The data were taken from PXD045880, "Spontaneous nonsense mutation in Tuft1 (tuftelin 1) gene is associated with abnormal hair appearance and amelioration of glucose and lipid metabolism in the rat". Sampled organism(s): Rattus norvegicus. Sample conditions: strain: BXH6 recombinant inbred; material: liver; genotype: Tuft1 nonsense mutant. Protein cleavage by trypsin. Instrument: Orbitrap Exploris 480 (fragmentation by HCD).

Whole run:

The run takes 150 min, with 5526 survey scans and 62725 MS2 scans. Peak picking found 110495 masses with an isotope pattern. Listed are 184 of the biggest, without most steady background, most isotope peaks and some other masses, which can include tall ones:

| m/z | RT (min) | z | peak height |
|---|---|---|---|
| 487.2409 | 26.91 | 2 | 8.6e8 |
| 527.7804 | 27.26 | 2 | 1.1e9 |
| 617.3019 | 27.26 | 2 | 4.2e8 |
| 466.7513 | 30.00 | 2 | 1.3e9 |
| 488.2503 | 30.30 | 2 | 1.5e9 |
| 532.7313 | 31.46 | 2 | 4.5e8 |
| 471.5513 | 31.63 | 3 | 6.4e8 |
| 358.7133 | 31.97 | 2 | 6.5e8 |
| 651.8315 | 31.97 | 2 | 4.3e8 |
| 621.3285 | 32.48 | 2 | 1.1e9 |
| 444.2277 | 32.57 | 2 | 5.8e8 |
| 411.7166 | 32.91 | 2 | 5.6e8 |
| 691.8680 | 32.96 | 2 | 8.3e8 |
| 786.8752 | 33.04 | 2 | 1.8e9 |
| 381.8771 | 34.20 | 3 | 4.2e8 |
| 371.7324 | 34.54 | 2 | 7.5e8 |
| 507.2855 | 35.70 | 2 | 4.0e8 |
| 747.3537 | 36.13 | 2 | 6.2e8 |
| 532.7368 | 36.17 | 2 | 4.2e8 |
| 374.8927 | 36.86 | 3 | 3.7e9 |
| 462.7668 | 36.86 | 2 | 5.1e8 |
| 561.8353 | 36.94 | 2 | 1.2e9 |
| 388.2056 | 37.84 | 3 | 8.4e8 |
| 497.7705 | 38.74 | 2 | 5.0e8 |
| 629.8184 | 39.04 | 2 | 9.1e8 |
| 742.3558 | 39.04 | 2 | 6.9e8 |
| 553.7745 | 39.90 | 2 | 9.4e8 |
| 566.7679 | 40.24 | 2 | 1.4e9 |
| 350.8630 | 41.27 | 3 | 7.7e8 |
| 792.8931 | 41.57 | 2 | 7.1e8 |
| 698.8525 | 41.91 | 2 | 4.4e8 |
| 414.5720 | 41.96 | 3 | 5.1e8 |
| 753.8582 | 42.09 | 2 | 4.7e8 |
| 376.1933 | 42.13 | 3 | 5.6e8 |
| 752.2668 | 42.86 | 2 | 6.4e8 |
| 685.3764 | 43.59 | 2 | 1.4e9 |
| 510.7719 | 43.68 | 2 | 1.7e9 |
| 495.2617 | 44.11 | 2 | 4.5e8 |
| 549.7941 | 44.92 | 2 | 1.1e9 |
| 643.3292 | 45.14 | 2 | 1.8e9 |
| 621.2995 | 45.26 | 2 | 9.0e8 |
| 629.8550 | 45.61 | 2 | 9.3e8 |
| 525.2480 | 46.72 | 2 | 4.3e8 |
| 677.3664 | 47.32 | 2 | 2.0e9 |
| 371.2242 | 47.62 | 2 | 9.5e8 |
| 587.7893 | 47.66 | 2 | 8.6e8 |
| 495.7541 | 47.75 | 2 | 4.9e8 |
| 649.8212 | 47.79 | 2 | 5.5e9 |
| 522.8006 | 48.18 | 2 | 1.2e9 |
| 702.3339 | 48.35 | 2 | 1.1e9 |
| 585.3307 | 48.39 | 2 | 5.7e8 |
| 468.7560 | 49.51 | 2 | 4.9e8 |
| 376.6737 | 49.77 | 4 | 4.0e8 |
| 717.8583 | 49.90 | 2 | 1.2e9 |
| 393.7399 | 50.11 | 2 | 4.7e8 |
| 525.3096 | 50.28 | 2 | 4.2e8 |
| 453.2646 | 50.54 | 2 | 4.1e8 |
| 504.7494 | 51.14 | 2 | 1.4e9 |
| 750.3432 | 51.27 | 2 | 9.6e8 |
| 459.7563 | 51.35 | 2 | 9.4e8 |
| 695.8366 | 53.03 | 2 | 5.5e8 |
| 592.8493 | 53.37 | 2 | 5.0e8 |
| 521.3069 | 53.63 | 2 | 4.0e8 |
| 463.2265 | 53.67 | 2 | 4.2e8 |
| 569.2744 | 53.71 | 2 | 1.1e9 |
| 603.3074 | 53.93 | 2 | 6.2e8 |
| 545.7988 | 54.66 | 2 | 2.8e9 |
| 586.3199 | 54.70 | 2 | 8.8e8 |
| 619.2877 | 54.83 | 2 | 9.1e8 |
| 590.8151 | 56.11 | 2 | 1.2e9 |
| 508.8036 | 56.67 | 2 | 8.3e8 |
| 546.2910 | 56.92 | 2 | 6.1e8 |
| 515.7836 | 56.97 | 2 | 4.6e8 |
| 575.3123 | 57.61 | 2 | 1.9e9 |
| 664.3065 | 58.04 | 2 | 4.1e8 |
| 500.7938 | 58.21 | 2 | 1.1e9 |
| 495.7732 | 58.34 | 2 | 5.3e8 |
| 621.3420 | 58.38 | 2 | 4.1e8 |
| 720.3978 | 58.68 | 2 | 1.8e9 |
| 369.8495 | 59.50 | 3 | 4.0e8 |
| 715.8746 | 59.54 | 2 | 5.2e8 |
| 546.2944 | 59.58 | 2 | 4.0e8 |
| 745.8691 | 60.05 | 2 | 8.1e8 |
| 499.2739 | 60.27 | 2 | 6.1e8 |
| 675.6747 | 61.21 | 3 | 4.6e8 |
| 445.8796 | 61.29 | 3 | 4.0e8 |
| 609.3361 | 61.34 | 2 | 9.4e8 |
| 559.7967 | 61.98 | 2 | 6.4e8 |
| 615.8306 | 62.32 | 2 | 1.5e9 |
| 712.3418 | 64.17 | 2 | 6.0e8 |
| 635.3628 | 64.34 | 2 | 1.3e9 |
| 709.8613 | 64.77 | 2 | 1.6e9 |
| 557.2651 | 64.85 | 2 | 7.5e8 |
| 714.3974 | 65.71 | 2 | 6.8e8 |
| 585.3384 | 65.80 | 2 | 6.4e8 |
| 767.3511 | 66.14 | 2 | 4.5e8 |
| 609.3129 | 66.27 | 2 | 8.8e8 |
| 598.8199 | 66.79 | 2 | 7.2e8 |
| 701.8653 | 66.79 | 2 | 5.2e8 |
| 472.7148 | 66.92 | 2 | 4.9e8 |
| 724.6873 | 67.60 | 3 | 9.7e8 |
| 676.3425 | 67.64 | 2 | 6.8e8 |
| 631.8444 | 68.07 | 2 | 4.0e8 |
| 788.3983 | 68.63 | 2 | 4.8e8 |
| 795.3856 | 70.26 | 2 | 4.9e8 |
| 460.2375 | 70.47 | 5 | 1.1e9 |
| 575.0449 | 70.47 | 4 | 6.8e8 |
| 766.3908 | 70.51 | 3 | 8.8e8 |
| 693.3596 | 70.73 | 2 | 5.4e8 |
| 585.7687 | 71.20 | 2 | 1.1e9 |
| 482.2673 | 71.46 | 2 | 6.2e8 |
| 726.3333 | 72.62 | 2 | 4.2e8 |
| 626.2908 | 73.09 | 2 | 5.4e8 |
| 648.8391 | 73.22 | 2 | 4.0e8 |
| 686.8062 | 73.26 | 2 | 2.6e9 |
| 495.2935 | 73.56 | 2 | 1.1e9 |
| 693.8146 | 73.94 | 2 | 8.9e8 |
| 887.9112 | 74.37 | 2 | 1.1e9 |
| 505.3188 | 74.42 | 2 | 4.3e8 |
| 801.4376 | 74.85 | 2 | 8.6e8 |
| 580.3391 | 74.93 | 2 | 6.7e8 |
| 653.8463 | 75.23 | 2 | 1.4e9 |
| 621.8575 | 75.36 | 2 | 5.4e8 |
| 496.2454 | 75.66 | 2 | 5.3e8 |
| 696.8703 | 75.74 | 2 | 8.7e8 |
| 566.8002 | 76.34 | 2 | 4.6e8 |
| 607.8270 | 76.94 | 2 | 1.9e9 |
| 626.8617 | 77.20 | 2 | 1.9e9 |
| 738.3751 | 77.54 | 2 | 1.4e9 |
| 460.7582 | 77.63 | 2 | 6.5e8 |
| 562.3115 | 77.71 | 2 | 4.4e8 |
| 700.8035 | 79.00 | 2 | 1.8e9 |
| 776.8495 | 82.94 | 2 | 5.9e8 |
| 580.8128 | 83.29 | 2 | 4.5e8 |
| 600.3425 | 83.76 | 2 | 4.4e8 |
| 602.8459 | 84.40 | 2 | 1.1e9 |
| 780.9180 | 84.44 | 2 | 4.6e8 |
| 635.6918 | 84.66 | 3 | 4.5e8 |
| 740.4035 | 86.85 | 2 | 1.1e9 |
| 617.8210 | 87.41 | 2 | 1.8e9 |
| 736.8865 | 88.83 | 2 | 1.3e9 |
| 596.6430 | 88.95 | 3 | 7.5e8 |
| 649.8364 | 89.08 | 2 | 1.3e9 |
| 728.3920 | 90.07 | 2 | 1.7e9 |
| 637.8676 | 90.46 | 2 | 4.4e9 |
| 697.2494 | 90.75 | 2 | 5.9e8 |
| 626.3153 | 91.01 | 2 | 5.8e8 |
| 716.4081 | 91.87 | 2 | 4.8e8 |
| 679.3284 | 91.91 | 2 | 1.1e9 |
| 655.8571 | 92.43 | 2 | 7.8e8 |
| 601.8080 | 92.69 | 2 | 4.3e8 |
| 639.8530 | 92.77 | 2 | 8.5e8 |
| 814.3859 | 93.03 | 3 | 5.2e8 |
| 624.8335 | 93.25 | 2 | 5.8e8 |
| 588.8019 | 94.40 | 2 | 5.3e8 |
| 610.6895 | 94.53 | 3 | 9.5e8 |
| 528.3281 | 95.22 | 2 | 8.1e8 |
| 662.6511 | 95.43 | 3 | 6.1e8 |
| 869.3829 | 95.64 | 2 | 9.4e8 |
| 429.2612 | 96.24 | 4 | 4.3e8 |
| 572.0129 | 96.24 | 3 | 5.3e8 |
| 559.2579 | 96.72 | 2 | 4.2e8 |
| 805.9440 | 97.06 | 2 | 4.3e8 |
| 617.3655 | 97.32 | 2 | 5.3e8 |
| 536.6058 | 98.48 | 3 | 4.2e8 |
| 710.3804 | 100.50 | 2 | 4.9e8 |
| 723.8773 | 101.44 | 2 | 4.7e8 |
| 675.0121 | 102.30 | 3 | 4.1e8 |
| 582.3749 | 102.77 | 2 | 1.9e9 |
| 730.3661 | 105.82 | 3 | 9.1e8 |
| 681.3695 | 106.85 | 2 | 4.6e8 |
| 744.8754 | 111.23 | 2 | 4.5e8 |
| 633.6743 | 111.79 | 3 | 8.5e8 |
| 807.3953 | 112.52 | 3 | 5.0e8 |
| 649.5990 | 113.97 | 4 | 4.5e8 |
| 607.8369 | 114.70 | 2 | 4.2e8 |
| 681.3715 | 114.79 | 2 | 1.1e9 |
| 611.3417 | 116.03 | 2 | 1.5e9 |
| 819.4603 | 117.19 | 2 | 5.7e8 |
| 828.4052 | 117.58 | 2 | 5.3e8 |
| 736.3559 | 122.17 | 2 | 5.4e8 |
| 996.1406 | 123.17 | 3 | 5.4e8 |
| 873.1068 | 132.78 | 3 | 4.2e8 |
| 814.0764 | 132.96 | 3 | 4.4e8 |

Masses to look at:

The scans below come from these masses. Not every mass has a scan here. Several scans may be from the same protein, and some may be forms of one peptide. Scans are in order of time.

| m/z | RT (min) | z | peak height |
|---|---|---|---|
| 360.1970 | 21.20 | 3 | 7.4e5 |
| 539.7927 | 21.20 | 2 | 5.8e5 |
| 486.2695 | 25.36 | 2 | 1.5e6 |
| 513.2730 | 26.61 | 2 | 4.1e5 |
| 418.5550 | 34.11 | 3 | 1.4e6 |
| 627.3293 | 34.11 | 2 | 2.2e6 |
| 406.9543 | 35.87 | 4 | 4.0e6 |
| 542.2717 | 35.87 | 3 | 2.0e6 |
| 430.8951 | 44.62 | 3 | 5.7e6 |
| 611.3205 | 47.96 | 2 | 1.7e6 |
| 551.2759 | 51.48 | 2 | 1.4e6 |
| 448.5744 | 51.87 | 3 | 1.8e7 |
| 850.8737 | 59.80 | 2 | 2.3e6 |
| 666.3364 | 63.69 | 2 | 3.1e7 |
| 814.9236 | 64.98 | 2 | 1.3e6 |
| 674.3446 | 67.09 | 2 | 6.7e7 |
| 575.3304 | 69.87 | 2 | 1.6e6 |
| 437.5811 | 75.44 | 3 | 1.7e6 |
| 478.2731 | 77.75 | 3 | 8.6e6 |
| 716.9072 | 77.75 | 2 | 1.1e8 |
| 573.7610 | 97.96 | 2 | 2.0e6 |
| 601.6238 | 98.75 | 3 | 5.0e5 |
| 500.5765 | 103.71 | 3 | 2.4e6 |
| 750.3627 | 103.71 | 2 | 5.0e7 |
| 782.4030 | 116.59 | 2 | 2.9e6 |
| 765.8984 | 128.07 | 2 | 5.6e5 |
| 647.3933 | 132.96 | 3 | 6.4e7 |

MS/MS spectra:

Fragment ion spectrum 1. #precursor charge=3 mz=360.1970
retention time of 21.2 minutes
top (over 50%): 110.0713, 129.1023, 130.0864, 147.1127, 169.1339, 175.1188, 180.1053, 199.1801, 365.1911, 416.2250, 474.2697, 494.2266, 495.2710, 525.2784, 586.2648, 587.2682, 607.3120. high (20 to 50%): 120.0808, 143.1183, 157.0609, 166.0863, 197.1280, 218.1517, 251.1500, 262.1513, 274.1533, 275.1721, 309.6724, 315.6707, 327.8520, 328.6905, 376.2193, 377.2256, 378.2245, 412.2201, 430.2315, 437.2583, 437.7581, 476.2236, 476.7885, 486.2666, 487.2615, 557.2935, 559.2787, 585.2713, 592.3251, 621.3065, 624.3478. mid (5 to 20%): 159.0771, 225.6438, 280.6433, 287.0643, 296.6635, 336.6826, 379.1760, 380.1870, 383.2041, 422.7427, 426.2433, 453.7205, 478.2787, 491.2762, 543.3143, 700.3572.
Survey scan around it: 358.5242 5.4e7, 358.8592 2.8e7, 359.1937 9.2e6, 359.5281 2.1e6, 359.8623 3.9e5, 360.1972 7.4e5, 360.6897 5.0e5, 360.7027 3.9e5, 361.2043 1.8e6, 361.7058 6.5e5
Candidate: LHNLNAGPSR
Conf.: firm, 99%
Source protein: Glycerol-3-phosphate dehydrogenase, mitochondrial (Gpd2, P35571)
Peak identities:
  110.0713 immonium H
  175.1188 y1
  180.1053 y3 2+
  251.1500 b2
  262.1513 y2
  296.6635 b5 2+
  365.1911 b3
  416.2250 y4
  478.2787 b4
  487.2615 y5
  592.3251 b5

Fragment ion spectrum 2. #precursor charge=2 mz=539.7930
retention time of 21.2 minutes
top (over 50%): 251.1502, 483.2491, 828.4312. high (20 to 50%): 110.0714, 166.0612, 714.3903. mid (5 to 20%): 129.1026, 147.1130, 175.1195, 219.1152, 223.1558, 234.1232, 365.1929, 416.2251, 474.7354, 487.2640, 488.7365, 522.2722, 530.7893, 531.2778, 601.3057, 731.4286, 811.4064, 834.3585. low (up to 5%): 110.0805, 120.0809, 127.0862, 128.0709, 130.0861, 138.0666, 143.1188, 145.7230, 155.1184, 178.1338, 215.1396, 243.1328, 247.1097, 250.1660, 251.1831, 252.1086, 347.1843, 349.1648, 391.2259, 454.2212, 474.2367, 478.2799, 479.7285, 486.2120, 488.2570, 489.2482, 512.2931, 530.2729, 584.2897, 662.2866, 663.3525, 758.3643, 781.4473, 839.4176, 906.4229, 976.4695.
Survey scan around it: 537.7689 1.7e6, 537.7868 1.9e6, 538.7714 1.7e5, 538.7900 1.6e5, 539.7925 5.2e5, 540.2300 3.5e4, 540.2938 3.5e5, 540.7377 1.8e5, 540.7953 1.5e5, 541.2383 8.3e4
Same neutral mass as scan 1, at another charge and at about the same time. Recurring here: scan 1's b2, b3, b4, y1, y4 and y5.
Candidate: LHNLNAGPSR
Conf.: firm, 99%
Source protein: Glycerol-3-phosphate dehydrogenase, mitochondrial (Gpd2, P35571)
Peak identities:
  110.0714 immonium H
  175.1195 y1
  223.1558 a2
  251.1502 b2
  252.1086 int HN
  347.1843 b3-H2O
  365.1929 b3
  416.2251 y4
  474.7354 y9-NH3 2+
  478.2799 b4
  483.2491 y9 2+
  487.2640 y5
  530.7893 parent-H2O 2+
  531.2778 parent-NH3 2+
  601.3057 y6
  663.3525 b6
  714.3903 y7
  811.4064 y8-NH3
  828.4312 y8

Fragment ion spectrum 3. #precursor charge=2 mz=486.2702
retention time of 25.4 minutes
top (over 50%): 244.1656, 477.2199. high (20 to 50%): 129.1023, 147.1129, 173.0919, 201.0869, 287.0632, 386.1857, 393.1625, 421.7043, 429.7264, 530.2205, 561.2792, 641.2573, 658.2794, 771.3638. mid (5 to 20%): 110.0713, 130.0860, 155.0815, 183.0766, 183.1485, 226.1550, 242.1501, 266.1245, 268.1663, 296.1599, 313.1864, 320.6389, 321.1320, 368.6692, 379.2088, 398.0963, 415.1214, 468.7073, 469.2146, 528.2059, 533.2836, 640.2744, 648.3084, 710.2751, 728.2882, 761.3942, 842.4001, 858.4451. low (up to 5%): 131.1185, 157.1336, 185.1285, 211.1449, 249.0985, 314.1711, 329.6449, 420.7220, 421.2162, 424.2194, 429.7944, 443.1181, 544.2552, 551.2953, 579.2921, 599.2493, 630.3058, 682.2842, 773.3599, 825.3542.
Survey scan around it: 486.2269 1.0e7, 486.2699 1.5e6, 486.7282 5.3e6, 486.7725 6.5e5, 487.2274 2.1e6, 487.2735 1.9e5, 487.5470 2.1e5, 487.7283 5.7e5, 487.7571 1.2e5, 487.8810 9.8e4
Candidate: IPLSNHYK
Conf.: firm, 98%
Source protein: Oxysterol-binding protein (Osbpl11, A6IRL8)
Peak identities:
  110.0713 immonium H
  129.1023 y1-H2O
  130.0860 y1-NH3
  147.1129 y1
  183.1485 a2
  211.1449 b2
  420.7220 y7-H2O 2+
  421.2162 y7-NH3 2+
  429.7264 y7 2+
  544.2552 y4-NH3
  561.2792 y4
  630.3058 y5-H2O
  648.3084 y5
  761.3942 y6
  858.4451 y7
Another precursor seems to contribute: EALQHC(mmts)PK, 2+, precursor 486.23. Ions: b2 201.0869, y2 244.1656, b3 314.1711, y3 393.1625, y4 530.2205, b5 579.2921, y5 658.2794, b6 728.2882, y6 771.3638, y7 842.4001

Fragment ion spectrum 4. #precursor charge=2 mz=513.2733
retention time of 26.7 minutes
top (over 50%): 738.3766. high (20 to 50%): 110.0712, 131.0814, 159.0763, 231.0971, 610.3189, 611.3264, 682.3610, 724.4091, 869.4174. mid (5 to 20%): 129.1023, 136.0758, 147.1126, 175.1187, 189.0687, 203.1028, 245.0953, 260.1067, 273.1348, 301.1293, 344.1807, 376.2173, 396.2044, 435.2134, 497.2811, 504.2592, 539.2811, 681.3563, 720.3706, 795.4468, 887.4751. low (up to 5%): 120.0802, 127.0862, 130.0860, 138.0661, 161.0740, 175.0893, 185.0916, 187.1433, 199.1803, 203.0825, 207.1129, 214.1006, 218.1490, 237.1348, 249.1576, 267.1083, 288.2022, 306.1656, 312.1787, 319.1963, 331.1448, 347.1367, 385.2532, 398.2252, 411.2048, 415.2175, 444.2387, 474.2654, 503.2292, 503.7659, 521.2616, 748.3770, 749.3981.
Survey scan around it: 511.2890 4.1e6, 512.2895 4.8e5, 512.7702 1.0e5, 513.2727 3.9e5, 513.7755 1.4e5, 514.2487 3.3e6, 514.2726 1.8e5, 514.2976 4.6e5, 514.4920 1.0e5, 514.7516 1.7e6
Candidate: TELAAEVHR
Conf.: good, 95%
Source protein: Nitric oxide synthase 3 (Nos3, Q62600)
Peak identities:
  110.0712 immonium H
  175.1187 y1
  203.1028 a2
  231.0971 b2
  306.1656 y5 2+
  312.1787 y2
  344.1807 b3
  398.2252 y7 2+
  415.2175 b4
  611.3264 y5
  682.3610 y6
  795.4468 y7

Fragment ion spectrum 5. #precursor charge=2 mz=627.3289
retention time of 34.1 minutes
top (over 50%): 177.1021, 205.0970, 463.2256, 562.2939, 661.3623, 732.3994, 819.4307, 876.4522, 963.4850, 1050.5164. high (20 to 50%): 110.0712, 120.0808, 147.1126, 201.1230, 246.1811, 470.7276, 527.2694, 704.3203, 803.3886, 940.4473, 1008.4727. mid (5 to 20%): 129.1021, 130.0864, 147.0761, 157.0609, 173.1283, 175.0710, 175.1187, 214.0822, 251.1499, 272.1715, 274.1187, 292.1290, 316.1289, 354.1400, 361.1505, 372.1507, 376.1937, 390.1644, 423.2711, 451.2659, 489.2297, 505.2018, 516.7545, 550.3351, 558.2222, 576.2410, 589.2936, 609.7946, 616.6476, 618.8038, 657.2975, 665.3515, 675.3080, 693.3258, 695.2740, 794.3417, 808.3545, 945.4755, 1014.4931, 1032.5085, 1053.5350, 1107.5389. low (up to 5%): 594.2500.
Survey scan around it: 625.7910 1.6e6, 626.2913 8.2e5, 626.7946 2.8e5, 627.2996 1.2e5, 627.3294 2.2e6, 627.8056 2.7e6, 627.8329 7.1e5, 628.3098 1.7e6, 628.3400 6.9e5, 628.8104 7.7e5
Candidate: SIIHVDGGNDVK
Conf.: firm, 99%
Source protein: Poly [ADP-ribose] polymerase (Parp14, F1LZ05)
Peak identities:
  110.0712 immonium H
  129.1021 y1-H2O
  130.0864 y1-NH3
  147.1126 y1
  173.1283 a2
  201.1230 b2
  246.1811 y2
  423.2711 a4
  451.2659 b4
  470.7276 y9 2+
  527.2694 y10 2+
  550.3351 b5
  589.2936 y6
  704.3203 y7
  803.3886 y8
  940.4473 y9
  1008.4727 b10
  1053.5350 y10
  1107.5389 b11

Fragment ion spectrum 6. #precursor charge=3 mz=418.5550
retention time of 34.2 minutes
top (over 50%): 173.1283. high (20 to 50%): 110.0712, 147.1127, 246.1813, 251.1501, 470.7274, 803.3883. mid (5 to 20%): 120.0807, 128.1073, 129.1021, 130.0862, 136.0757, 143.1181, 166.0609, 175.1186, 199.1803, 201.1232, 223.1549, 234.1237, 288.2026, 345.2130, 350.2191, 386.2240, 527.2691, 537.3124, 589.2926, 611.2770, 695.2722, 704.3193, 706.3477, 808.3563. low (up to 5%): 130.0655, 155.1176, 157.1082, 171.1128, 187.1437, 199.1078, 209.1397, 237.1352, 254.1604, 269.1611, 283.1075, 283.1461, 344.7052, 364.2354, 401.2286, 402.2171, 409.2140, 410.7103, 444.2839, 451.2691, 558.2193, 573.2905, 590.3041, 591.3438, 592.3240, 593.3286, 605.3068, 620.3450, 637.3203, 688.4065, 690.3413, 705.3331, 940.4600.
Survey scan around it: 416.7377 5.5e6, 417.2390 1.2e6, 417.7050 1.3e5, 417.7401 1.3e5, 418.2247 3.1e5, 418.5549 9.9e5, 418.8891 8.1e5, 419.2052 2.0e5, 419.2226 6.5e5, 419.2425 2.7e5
Same neutral mass as scan 5, in a different charge state and at about the same time. The peaks in common include scan 5's b4, y1, y2, y6, y7, y8, y9 2+ and y10 2+.
Candidate: SIIHVDGGNDVK
Conf.: firm, 99%
Source protein: Poly [ADP-ribose] polymerase (Parp14, F1LZ05)
Peak identities:
  110.0712 immonium H
  129.1021 y1-H2O
  130.0862 y1-NH3
  147.1127 y1
  173.1283 a2
  201.1232 b2
  209.1397 int HV-CO
  223.1549 int IH-CO
  237.1352 int HV
  246.1813 y2
  251.1501 int IH
  350.2191 int IHV
  364.2354 int IIH
  451.2691 b4
  470.7274 y9 2+
  527.2691 y10 2+
  589.2926 y6
  704.3193 y7
  803.3883 y8

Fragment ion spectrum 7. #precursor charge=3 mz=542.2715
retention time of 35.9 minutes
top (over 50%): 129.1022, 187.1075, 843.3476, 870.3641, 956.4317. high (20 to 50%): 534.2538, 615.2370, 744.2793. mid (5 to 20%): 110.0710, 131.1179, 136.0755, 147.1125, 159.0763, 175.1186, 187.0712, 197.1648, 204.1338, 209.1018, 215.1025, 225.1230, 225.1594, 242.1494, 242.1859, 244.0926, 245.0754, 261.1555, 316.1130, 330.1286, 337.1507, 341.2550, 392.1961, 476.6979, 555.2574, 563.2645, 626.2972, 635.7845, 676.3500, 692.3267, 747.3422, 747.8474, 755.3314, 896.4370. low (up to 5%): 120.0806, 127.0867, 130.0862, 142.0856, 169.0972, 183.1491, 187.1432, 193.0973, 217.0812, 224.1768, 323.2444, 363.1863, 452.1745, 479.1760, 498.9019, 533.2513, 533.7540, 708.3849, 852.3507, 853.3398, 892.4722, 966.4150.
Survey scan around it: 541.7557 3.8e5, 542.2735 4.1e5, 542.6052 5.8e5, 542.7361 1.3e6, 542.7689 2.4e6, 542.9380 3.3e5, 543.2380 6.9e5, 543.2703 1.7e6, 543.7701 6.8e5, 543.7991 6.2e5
Candidate: LQIC(mmts)TQHHTEAIGK
Conf.: good, 90%
Source protein: Oxysterol-binding protein (Osbpl11, A6IRL8)
Peak identities:
  110.0710 immonium H
  129.1022 y1-H2O
  130.0862 y1-NH3
  147.1125 y1
  187.1075 y2-NH3
  204.1338 y2
  225.1230 b2-NH3
  242.1494 b2
  635.7845 y11 2+
  692.3267 y12 2+
  747.8474 y13-NH3 2+
Another precursor seems to contribute: KLVEYC(mmts)QR, 2+, precursor 542.77. Ions: y1 175.1186, b2 242.1859, b3 341.2550, y3 452.1745, y4 615.2370, y5 744.2793, y6 843.3476, y7 956.4317

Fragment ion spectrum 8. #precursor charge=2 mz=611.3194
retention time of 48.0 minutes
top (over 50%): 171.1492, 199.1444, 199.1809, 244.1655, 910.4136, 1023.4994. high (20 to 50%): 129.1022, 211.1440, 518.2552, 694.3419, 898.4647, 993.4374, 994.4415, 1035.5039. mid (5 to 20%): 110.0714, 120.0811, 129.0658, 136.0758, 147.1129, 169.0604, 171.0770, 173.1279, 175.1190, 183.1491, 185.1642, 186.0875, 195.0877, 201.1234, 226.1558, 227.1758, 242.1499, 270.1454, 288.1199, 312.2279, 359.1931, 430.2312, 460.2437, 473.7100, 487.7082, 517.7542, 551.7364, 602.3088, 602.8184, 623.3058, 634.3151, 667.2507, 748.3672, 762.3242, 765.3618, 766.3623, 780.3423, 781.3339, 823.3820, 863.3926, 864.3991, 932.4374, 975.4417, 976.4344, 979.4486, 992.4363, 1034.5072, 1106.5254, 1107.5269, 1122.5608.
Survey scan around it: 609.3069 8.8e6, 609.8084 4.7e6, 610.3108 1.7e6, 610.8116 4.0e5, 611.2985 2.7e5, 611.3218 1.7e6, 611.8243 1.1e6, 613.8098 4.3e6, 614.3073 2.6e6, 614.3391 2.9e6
Candidate: VVLSEAYTDPK
Conf.: firm, 99%
Source protein: Tumor necrosis factor receptor type 1-associated DEATH domain protein (Tradd, A0ABK0LCX6)
Peak identities:
  129.1022 y1-H2O
  136.0758 immonium Y
  147.1129 y1
  171.1492 a2
  173.1279 int LS-CO
  199.1444 b2
  201.1234 int LS
  226.1558 y2-H2O
  244.1655 y2
  288.1199 int SEA
  312.2279 b3
  359.1931 y3
  460.2437 y4
  623.3058 y5
  694.3419 y6
  823.3820 y7
  910.4136 y8
  1023.4994 y9
  1122.5608 y10

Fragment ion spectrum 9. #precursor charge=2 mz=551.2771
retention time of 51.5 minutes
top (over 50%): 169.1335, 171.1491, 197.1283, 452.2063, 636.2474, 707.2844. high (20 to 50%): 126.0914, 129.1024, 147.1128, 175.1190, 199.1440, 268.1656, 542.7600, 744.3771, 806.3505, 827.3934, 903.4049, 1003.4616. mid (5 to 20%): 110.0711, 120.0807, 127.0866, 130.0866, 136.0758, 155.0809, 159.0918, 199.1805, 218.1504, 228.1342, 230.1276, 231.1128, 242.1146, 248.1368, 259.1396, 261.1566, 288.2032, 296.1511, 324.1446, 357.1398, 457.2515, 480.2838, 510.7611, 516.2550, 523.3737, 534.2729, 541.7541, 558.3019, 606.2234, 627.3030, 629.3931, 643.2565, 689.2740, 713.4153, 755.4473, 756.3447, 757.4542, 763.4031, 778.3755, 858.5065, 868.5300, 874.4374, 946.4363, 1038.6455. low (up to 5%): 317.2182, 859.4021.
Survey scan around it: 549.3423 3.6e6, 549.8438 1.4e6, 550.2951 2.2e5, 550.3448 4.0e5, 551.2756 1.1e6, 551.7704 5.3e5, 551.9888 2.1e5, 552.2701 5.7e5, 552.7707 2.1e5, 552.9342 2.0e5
Candidate: VVPVAPC(mmts)ENK
Conf.: firm, 99%
Source protein: UPF0688 protein C1orf174 homolog (Q5M951)
Peak identities:
  129.1024 y1-H2O
  130.0866 y1-NH3
  147.1128 y1
  169.1335 int VP-CO
  171.1491 a2
  197.1283 int VP
  199.1440 b2
  261.1566 y2
  268.1656 int PVA
  452.2063 y8 2+
  542.7600 parent-NH3 2+
  636.2474 y5
  643.2565 int PVAPC(mmts)E
  689.2740 y6-H2O
  707.2844 y6
  806.3505 y7
  903.4049 y8

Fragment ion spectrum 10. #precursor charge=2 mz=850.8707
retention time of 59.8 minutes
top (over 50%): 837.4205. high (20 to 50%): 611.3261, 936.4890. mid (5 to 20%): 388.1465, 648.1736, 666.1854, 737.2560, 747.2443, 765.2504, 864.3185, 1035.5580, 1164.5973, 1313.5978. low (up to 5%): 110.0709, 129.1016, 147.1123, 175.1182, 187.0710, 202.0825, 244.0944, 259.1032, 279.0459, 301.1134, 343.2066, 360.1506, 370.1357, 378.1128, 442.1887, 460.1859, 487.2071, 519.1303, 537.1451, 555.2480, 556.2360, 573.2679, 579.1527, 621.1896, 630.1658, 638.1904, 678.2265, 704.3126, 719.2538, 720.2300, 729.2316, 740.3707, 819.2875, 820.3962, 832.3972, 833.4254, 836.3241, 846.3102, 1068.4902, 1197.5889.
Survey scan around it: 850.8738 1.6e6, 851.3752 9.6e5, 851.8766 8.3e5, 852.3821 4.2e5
Candidate: SGGGEC(mmts)EVVPEPGNPAR
Conf.: firm, 99%
Source protein: Poly [ADP-ribose] polymerase (Parp14, F1LZ05)
Peak identities:
  175.1182 y1
  187.0710 int GE
  202.0825 b3
  244.0944 int GGE
  259.1032 b4
  279.0459 int EC(mmts)
  301.1134 int GGGE
  343.2066 y3
  360.1506 a5
  370.1357 b5-H2O
  378.1128 int C(mmts)EV
  388.1465 b5
  519.1303 b6-H2O
  537.1451 b6
  611.3261 y6
  638.1904 a7
  648.1736 b7-H2O
  666.1854 b7
  737.2560 a8
  740.3707 y7
  747.2443 b8-H2O
  765.2504 b8
  820.3962 y8-NH3
  836.3241 a9
  837.4205 y8
  846.3102 b9-H2O
  864.3185 b9
  936.4890 y9
  1035.5580 y10
  1164.5973 y11
  1313.5978 y12

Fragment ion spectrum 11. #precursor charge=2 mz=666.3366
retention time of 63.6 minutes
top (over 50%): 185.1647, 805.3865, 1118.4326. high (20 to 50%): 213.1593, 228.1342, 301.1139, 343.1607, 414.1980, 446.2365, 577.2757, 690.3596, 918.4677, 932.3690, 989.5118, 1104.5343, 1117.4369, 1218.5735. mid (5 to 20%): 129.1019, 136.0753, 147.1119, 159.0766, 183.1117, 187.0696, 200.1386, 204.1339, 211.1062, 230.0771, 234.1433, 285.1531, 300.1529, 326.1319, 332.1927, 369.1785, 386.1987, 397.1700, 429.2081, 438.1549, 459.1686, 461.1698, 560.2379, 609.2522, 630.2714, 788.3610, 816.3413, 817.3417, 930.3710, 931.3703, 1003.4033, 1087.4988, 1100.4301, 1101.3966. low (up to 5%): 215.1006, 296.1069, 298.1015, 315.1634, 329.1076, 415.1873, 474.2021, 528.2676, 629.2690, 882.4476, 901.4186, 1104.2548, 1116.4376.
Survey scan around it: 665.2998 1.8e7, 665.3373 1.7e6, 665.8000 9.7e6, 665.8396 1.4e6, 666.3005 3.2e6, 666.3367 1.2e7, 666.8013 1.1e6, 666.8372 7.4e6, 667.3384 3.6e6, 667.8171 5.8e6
Candidate: INDAIDLMNQGK
Conf.: firm, 99%
Source protein: All-trans-retinol dehydrogenase [NAD(+)] ADH4 (Adh4, Q64563)
Peak identities:
  129.1019 y1-H2O
  147.1119 y1
  159.0766 int DA-CO
  187.0696 int DA
  200.1386 a2
  204.1339 y2
  211.1062 b2-NH3
  228.1342 b2
  230.0771 int ND
  300.1529 int DAI
  301.1139 int NDA
  315.1634 a3
  326.1319 b3-NH3
  332.1927 y3
  343.1607 b3
  397.1700 b4-NH3
  414.1980 b4
  429.2081 y4-NH3
  446.2365 y4
  474.2021 int DLMN
  577.2757 y5
  690.3596 y6
  788.3610 y7-NH3
  805.3865 y7
  918.4677 y8
  989.5118 y9
  1087.4988 y10-NH3
  1104.5343 y10
  1218.5735 y11

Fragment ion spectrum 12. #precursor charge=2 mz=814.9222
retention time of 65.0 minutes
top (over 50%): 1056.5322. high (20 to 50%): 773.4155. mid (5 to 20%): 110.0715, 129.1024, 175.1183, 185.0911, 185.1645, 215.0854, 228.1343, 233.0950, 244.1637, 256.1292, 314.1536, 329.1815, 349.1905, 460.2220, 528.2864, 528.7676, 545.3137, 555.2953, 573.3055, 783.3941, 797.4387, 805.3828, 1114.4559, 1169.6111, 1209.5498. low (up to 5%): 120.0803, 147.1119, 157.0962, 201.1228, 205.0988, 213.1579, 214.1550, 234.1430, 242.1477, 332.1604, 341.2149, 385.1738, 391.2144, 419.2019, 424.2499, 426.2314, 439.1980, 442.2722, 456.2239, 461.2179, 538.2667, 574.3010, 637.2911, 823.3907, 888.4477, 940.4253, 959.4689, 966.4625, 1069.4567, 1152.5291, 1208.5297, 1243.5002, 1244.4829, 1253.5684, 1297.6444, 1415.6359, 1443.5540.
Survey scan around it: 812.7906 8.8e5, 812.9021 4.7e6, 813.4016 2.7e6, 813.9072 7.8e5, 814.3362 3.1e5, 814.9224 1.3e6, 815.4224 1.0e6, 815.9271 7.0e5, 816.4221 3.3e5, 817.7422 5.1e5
Candidate: MTVQLPADPGQASVSK
Conf.: firm, 99%
Source protein: Poly [ADP-ribose] polymerase (Parp14, F1LZ05)
Peak identities:
  129.1024 y1-H2O
  147.1119 y1
  201.1228 int TV
  205.0988 a2
  214.1550 int QL-CO
  215.0854 b2-H2O
  228.1343 int VQ
  233.0950 b2
  234.1430 y2
  242.1477 int QL
  314.1536 b3-H2O
  329.1815 int TVQ
  332.1604 b3
  341.2149 int VQL
  460.2220 b4
  528.7676 y11 2+
  545.3137 a5
  555.2953 b5-H2O
  573.3055 b5
  773.4155 y8
  888.4477 y9
  959.4689 y10
  1056.5322 y11
  1169.6111 y12

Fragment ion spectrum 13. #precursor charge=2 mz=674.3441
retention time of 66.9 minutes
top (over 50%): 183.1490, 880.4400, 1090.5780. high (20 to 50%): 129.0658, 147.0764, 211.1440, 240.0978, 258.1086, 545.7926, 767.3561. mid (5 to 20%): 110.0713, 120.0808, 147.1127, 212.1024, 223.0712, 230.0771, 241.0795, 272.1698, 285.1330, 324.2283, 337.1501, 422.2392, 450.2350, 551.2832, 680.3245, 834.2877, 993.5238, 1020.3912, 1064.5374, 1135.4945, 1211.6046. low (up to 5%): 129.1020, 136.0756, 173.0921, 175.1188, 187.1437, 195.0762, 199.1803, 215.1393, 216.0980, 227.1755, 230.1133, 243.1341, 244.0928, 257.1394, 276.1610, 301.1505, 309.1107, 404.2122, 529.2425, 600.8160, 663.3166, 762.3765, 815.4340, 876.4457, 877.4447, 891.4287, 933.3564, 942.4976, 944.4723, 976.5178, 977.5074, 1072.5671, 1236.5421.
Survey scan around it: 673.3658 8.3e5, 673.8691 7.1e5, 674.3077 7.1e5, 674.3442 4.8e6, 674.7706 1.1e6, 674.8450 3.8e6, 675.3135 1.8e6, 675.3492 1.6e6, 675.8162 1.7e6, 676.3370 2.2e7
Candidate: EQPILSEFQEK
Conf.: firm, 99%
Source protein: Serine protease inhibitor A3K (Serpina3k, P05545) (or a close relative)
Peak identities:
  120.0808 immonium F
  129.1020 y1-H2O
  147.1127 y1
  183.1490 int PI-CO
  199.1803 int IL-CO
  211.1440 int PI
  227.1755 int IL
  230.1133 a2
  240.0978 b2-H2O
  241.0795 b2-NH3
  258.1086 b2
  324.2283 int PIL
  337.1501 b3-H2O
  404.2122 y3
  450.2350 b4-H2O
  545.7926 y9 2+
  551.2832 y4
  600.8160 y10-H2O 2+
  680.3245 y5
  767.3561 y6
  880.4400 y7
  944.4723 b8
  993.5238 y8
  1072.5671 y9-H2O
  1090.5780 y9

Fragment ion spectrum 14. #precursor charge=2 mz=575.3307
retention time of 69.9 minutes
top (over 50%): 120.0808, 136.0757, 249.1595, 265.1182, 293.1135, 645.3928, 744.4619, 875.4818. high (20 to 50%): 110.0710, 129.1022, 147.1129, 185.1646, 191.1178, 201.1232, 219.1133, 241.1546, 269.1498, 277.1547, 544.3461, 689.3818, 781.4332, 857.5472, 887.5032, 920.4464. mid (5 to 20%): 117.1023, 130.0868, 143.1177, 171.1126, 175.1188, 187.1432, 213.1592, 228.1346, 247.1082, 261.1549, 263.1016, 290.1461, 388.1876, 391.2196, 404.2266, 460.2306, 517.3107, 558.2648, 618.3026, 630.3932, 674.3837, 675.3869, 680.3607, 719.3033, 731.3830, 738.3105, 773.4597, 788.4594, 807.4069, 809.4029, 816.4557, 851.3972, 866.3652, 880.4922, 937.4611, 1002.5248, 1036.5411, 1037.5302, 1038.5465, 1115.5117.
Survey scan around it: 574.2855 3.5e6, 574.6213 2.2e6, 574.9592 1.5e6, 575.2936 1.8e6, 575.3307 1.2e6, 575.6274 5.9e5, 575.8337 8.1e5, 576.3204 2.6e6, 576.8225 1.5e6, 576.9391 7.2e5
Candidate: EYIVTGGGLLK
Conf.: firm, 99%
Source protein: Poly [ADP-ribose] polymerase (Parp14, F1LZ05)
Peak identities:
  129.1022 y1-H2O
  130.0868 y1-NH3
  136.0757 immonium Y
  147.1129 y1
  228.1346 int GGL
  265.1182 a2
  293.1135 b2
  388.1876 b3-H2O
  544.3461 y6
  645.3928 y7
  744.4619 y8
  857.5472 y9
Another precursor seems to contribute: FDAGELITQR, 2+, precursor 575.30. Ions: y1 175.1188, b2 263.1016, y3 404.2266, y4 517.3107, y5 630.3932, y7 816.4557, y9 1002.5248

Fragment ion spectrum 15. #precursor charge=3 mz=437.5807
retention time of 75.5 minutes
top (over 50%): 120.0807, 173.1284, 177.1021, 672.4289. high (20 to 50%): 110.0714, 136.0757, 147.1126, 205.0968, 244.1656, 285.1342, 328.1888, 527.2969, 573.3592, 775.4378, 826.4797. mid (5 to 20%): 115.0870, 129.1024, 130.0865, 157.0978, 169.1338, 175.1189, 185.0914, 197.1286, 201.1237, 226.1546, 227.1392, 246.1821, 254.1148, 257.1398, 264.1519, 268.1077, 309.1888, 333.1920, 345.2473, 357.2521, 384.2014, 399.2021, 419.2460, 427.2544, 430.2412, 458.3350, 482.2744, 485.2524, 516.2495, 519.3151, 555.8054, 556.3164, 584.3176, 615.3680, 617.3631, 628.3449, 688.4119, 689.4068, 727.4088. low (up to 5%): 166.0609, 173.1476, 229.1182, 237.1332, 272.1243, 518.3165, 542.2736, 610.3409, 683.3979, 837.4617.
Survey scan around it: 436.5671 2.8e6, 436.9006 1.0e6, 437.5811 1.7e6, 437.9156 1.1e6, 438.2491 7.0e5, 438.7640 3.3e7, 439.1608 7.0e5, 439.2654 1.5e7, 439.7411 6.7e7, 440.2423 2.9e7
Candidate: SIFHVVTPPWK
Conf.: firm, 99%
Source protein: Poly [ADP-ribose] polymerase (Parp14, F1LZ05)
Peak identities:
  110.0714 immonium H
  120.0807 immonium F
  129.1024 y1-H2O
  130.0865 y1-NH3
  147.1126 y1
  173.1284 a2
  201.1237 b2
  264.1519 y4 2+
  333.1920 y2
  384.2014 int FHV
  430.2412 y3
  482.2744 y8 2+
  485.2524 b4
  527.2969 y4
  555.8054 y9 2+
  584.3176 b5
  610.3409 y5-H2O
  628.3449 y5
  727.4088 y6
  826.4797 y7

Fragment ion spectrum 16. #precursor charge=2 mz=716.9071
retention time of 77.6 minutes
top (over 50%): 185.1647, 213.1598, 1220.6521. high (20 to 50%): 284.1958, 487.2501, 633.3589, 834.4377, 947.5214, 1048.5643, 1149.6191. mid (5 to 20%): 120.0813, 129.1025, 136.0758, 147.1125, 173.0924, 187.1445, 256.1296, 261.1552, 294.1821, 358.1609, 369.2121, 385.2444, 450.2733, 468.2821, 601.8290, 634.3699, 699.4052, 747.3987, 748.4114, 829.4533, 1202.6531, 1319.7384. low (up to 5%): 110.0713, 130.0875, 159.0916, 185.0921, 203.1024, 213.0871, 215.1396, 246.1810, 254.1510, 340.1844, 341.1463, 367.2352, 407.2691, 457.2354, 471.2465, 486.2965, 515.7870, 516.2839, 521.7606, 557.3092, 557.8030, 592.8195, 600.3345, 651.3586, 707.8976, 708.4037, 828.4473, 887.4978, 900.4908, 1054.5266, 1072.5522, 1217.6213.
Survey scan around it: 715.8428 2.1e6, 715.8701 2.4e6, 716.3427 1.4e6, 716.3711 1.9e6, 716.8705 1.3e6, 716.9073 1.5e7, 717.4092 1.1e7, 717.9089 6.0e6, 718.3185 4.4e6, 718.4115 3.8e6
Candidate: IVATTLSNPELFK
Conf.: firm, 99%
Source protein: Aspartate aminotransferase, cytoplasmic (Got1, P13221)
Peak identities:
  120.0813 immonium F
  129.1025 y1-H2O
  130.0875 y1-NH3
  147.1125 y1
  173.0924 int AT
  185.0921 int TT-H2O
  185.1647 a2
  187.1445 int TL-CO
  203.1024 int TT
  213.1598 b2
  215.1396 int TL
  284.1958 b3
  294.1821 y2
  340.1844 int PEL
  341.1463 int NPE
  367.2352 b4-H2O
  385.2444 b4
  407.2691 y3
  468.2821 b5-H2O
  486.2965 b5
  515.7870 y9-H2O 2+
  516.2839 y9-NH3 2+
  601.8290 y11-H2O 2+
  633.3589 y5
  651.3586 y12-H2O 2+
  707.8976 parent-H2O 2+
  708.4037 parent-NH3 2+
  747.3987 y6
  834.4377 y7
  947.5214 y8
  1048.5643 y9
  1149.6191 y10
  1202.6531 y11-H2O
  1220.6521 y11
  1319.7384 y12

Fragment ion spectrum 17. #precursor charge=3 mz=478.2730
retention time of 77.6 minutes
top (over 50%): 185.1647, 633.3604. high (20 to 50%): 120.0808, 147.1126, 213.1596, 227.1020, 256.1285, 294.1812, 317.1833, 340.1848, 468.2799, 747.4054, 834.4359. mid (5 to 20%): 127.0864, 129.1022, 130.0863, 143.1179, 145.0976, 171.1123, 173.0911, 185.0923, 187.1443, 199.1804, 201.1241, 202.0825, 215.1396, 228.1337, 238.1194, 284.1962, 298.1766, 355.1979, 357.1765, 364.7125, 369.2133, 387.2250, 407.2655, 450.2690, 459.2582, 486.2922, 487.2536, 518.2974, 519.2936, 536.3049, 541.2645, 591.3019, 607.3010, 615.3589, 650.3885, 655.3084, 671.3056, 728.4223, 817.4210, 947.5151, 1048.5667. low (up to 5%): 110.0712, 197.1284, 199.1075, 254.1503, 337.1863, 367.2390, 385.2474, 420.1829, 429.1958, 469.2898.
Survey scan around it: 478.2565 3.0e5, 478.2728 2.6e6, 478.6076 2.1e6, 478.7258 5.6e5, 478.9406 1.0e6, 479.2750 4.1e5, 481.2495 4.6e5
Same neutral mass as scan 16, in a different charge state and at about the same time. Shared peaks include scan 16's y1, y2, y3, y5, y6, y7, y8 and y9.
Candidate: IVATTLSNPELFK
Conf.: firm, 99%
Source protein: Aspartate aminotransferase, cytoplasmic (Got1, P13221)
Peak identities:
  120.0808 immonium F
  129.1022 y1-H2O
  130.0863 y1-NH3
  143.1179 int VA-CO
  145.0976 int AT-CO
  147.1126 y1
  171.1123 int VA
  173.0911 int AT
  185.1647 a2
  187.1443 int TL-CO
  197.1284 int TL-H2O
  199.1075 int PE-CO
  201.1241 int LS
  202.0825 int SN
  213.1596 b2
  215.1396 int TL
  227.1020 int PE
  284.1962 b3
  294.1812 y2
  317.1833 y5 2+
  340.1848 int PEL
  385.2474 b4
  387.2250 int ATTL
  407.2655 y3
  468.2799 b5-H2O
  486.2922 b5
  487.2536 int PELF
  518.2974 y4-H2O
  536.3049 y4
  633.3604 y5
  747.4054 y6
  834.4359 y7
  947.5151 y8
  1048.5667 y9

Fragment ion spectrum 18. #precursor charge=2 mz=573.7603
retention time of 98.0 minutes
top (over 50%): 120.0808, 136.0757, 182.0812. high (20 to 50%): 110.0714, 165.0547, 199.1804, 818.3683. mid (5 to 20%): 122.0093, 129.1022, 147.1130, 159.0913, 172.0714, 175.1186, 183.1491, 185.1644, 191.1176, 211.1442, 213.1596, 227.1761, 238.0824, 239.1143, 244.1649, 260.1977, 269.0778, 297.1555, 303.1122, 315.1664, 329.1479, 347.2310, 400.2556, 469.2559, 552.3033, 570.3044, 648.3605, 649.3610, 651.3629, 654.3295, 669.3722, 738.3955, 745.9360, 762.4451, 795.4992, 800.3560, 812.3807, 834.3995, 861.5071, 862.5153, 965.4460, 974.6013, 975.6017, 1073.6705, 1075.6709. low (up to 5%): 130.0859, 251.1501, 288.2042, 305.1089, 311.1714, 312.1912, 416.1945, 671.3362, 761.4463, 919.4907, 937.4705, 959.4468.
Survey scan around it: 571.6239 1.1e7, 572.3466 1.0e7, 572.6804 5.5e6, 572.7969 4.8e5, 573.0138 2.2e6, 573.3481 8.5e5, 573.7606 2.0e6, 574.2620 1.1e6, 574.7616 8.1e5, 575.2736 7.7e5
Candidate: AFLHTVC(mmts)FY
Conf.: firm, 99%
Source protein: RNA polymerase II subunit A C-terminal domain phosphatase SSU72 (Ssu72, Q4KLK9)
Peak identities:
  110.0714 immonium H
  120.0808 immonium F
  136.0757 immonium Y
  182.0812 y1
  191.1176 a2
  239.1143 int HT
  251.1501 int LH
  329.1479 y2
  469.2559 b4
  570.3044 b5
  651.3629 b6-H2O
  669.3722 b6
  800.3560 b7-H2O
  818.3683 b7
  965.4460 b8

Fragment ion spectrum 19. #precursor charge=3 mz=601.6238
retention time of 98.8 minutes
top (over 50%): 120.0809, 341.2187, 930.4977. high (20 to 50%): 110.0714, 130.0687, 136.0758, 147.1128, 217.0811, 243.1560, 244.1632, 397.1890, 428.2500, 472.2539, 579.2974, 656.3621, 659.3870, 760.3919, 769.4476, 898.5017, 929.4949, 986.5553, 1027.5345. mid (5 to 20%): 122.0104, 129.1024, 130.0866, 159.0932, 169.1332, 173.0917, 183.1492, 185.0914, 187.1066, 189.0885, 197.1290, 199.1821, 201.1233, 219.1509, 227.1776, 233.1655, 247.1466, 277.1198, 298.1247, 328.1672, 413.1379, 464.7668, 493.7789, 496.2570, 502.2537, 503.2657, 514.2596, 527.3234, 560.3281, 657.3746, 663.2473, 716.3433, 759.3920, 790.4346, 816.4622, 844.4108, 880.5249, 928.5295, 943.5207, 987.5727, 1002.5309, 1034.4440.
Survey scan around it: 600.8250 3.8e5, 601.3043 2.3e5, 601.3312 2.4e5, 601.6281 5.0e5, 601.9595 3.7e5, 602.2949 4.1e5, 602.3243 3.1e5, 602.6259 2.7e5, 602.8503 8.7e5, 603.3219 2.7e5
Candidate: TDSPLC(mmts)IEEIEVSPPK
Conf.: firm, 99%
Source protein: All-trans-retinol dehydrogenase [NAD(+)] ADH4 (Adh4, Q64563)
Peak identities:
  129.1024 y1-H2O
  130.0866 y1-NH3
  147.1128 y1
  189.0885 a2
  217.0811 b2
  244.1632 y2
  341.2187 y3
  428.2500 y4
  514.2596 b5
  527.3234 y5
  656.3621 y6
  663.2473 b6
  769.4476 y7
  898.5017 y8
  1027.5345 y9

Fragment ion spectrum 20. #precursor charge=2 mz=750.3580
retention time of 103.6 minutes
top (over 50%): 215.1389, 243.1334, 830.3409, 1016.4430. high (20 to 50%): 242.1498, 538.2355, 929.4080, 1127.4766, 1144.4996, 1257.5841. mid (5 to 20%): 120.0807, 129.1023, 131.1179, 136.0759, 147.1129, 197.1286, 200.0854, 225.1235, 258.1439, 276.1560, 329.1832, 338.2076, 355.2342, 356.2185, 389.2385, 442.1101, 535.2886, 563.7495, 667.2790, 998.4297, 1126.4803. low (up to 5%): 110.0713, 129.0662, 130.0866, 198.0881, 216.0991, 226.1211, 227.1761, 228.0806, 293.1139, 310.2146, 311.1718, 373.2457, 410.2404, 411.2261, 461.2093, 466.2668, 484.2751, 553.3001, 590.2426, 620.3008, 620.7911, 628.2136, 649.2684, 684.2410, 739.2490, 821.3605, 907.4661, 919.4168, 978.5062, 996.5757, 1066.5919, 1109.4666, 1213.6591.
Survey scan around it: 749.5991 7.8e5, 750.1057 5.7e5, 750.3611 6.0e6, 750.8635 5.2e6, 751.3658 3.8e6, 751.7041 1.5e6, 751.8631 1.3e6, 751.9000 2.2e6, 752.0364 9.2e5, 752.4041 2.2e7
Candidate: EILQSVYEC(mmts)IEK
Conf.: firm, 99%
Source protein: Glycerol kinase (Gk, Q63060)
Peak identities:
  129.1023 y1-H2O
  130.0866 y1-NH3
  136.0759 immonium Y
  147.1129 y1
  198.0881 int QS-H2O
  215.1389 a2
  216.0991 int QS
  225.1235 b2-H2O
  227.1761 int IL
  242.1498 int LQ
  243.1334 b2
  258.1439 y2-H2O
  276.1560 y2
  293.1139 int YE
  311.1718 int LQS-H2O
  329.1832 int LQS
  338.2076 b3-H2O
  355.2342 int ILQ
  356.2185 b3
  389.2385 y3
  442.1101 int YEC(mmts)
  466.2668 b4-H2O
  484.2751 b4
  538.2355 y4
  553.3001 b5-H2O
  563.7495 y9-H2O 2+
  649.2684 y5-H2O
  667.2790 y5
  830.3409 y6
  929.4080 y7
  998.4297 y8-H2O
  1016.4430 y8
  1126.4803 y9-H2O
  1127.4766 y9-NH3
  1144.4996 y9
  1257.5841 y10

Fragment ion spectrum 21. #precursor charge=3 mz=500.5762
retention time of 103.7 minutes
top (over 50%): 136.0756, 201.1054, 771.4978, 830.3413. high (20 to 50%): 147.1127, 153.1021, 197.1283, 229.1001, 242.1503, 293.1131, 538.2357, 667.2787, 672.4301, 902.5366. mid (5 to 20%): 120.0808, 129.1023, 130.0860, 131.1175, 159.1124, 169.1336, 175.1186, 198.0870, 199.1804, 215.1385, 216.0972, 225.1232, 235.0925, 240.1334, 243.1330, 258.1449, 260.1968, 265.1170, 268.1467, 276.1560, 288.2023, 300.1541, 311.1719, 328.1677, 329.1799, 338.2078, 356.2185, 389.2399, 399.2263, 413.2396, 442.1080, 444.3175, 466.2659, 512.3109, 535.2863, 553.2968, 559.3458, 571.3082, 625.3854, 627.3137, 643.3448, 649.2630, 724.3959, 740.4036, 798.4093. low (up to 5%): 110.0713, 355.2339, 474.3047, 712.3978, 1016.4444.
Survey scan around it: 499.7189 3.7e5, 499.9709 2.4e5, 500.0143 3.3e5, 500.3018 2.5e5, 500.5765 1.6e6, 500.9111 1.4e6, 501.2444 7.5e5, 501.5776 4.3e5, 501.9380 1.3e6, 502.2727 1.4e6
Same neutral mass as scan 20, in a different charge state and at about the same time. Recurring here: scan 20's b3, y1, y2, y3, y4, y5, y6 and y8.
Candidate: EILQSVYEC(mmts)IEK
Conf.: firm, 99%
Source protein: Glycerol kinase (Gk, Q63060)
Peak identities:
  129.1023 y1-H2O
  130.0860 y1-NH3
  136.0756 immonium Y
  147.1127 y1
  215.1385 a2
  225.1232 b2-H2O
  243.1330 b2
  258.1449 y2-H2O
  276.1560 y2
  311.1719 int LQS-H2O
  329.1799 int LQS
  338.2078 b3-H2O
  355.2339 int ILQ
  356.2185 b3
  389.2399 y3
  442.1080 int YEC(mmts)
  466.2659 b4-H2O
  538.2357 y4
  553.2968 b5-H2O
  571.3082 b5
  649.2630 y5-H2O
  667.2787 y5
  830.3413 y6
  1016.4444 y8

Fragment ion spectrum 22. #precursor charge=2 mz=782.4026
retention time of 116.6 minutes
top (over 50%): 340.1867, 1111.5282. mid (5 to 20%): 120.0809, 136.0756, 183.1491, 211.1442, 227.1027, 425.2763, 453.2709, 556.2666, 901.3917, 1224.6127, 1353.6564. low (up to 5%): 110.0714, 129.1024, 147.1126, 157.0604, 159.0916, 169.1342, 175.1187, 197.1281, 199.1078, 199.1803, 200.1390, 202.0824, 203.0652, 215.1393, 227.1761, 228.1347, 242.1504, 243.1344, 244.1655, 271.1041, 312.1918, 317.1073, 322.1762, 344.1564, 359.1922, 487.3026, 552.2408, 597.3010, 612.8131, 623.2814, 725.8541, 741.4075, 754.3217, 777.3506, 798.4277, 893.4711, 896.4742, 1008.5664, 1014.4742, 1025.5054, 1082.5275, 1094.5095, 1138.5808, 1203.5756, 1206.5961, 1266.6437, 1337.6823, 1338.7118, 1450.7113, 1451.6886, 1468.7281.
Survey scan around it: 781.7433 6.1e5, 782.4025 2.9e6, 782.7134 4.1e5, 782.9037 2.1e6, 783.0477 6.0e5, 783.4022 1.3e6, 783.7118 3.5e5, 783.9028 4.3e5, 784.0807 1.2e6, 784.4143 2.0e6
Candidate: LPEIPLFMMETSR
Conf.: firm, 99%
Source protein: Dehydrogenase/reductase SDR family member 7-like (LOC120093108, M0R4N4)
Peak identities:
  120.0809 immonium F
  175.1187 y1
  183.1491 a2
  199.1078 int PE-CO
  211.1442 b2
  215.1393 int EI-CO
  227.1027 int PE
  243.1344 int EI
  312.1918 a3
  322.1762 b3-H2O
  340.1867 b3
  425.2763 a4
  453.2709 b4
  556.2666 y9 2+
  612.8131 y10 2+
  623.2814 y5
  725.8541 y12 2+
  754.3217 y6
  901.3917 y7
  1014.4742 y8
  1094.5095 y9-NH3
  1111.5282 y9
  1206.5961 y10-H2O
  1224.6127 y10
  1353.6564 y11
  1450.7113 y12

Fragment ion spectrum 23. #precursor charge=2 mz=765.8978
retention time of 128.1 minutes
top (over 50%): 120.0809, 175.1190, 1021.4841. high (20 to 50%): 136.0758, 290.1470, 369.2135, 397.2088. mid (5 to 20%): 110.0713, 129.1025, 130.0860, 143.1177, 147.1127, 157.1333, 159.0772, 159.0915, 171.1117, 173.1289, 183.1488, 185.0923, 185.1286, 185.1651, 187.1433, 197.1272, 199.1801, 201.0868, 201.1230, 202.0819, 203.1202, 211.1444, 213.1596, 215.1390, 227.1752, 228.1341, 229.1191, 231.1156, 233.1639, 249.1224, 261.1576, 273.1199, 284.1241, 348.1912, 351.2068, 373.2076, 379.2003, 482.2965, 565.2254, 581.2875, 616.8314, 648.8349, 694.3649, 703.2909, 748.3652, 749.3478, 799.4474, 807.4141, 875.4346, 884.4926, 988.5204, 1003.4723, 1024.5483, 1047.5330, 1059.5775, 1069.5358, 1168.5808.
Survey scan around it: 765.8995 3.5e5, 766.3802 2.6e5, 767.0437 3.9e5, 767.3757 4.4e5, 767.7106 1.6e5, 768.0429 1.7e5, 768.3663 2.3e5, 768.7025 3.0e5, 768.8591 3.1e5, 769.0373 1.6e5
Candidate: (pyro)-QATLIPDDIFDATK
Conf.: good, 90%
Source protein: Leucine rich repeat containing 40 (Lrrc40, A0A8I6GL58)
Peak identities:
  120.0809 immonium F
  129.1025 y1-H2O
  130.0860 y1-NH3
  147.1127 y1
  284.1241 b3
  369.2135 a4
  379.2003 b4-H2O
  397.2088 b4
  581.2875 y5
  703.2909 int PDDIFD
  1003.4723 y9-H2O
  1021.4841 y9

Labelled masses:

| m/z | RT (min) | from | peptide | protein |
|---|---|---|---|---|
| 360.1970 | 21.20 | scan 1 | LHNLNAGPSR | Gpd2 |
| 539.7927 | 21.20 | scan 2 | LHNLNAGPSR | Gpd2 |
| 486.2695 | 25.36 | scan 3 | IPLSNHYK | Osbpl11 |
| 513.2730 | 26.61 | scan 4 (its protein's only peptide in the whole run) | TELAAEVHR | Nos3 (rests on one peptide) |
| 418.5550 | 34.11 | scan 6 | SIIHVDGGNDVK | Parp14 |
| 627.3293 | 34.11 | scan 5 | SIIHVDGGNDVK | Parp14 |
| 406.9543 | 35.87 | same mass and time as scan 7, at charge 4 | LQIC(mmts)TQHHTEAIGK | Osbpl11 |
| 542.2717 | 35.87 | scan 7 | LQIC(mmts)TQHHTEAIGK | Osbpl11 |
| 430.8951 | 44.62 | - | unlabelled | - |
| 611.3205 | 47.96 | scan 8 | VVLSEAYTDPK | Tradd |
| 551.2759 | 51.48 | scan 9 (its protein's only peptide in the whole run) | VVPVAPC(mmts)ENK | UPF0688 protein C1orf174 homolog (Q5M951) (rests on one peptide) |
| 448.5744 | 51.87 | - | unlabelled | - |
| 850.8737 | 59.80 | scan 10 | SGGGEC(mmts)EVVPEPGNPAR | Parp14 |
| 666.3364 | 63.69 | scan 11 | INDAIDLMNQGK | Adh4 |
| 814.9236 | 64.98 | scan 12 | MTVQLPADPGQASVSK | Parp14 |
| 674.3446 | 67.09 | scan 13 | EQPILSEFQEK | Serpina3k (or a close relative) |
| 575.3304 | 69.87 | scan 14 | EYIVTGGGLLK | Parp14 |
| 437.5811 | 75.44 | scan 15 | SIFHVVTPPWK | Parp14 |
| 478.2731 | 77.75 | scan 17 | IVATTLSNPELFK | Got1 |
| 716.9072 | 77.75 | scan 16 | IVATTLSNPELFK | Got1 |
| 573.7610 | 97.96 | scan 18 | AFLHTVC(mmts)FY | Ssu72 |
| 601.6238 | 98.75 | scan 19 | TDSPLC(mmts)IEEIEVSPPK | Adh4 |
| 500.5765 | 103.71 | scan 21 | EILQSVYEC(mmts)IEK | Gk |
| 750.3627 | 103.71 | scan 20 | EILQSVYEC(mmts)IEK | Gk |
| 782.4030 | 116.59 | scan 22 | LPEIPLFMMETSR | Dehydrogenase/reductase SDR family member 7-like (M0R4N4) |
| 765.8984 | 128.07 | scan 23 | (pyro)-QATLIPDDIFDATK | Lrrc40 |
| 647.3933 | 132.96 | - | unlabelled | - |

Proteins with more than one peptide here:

- Scans 3 and 7: 2 peptides of Oxysterol-binding protein (Osbpl11, A6IRL8). These scans cover residues 161-174 and 311-318 of its 754 residues.
- Scans 5, 6, 10, 12, 14 and 15: 5 peptides of Poly [ADP-ribose] polymerase (Parp14, F1LZ05). These scans cover residues 37-53, 85-100, 1075-1085, 1270-1280 and 1283-1294 of its 1787 residues.
- Scans 11 and 19: 2 peptides of All-trans-retinol dehydrogenase [NAD(+)] ADH4 (Adh4, Q64563). These scans cover residues 18-33 and 358-369 of its 377 residues.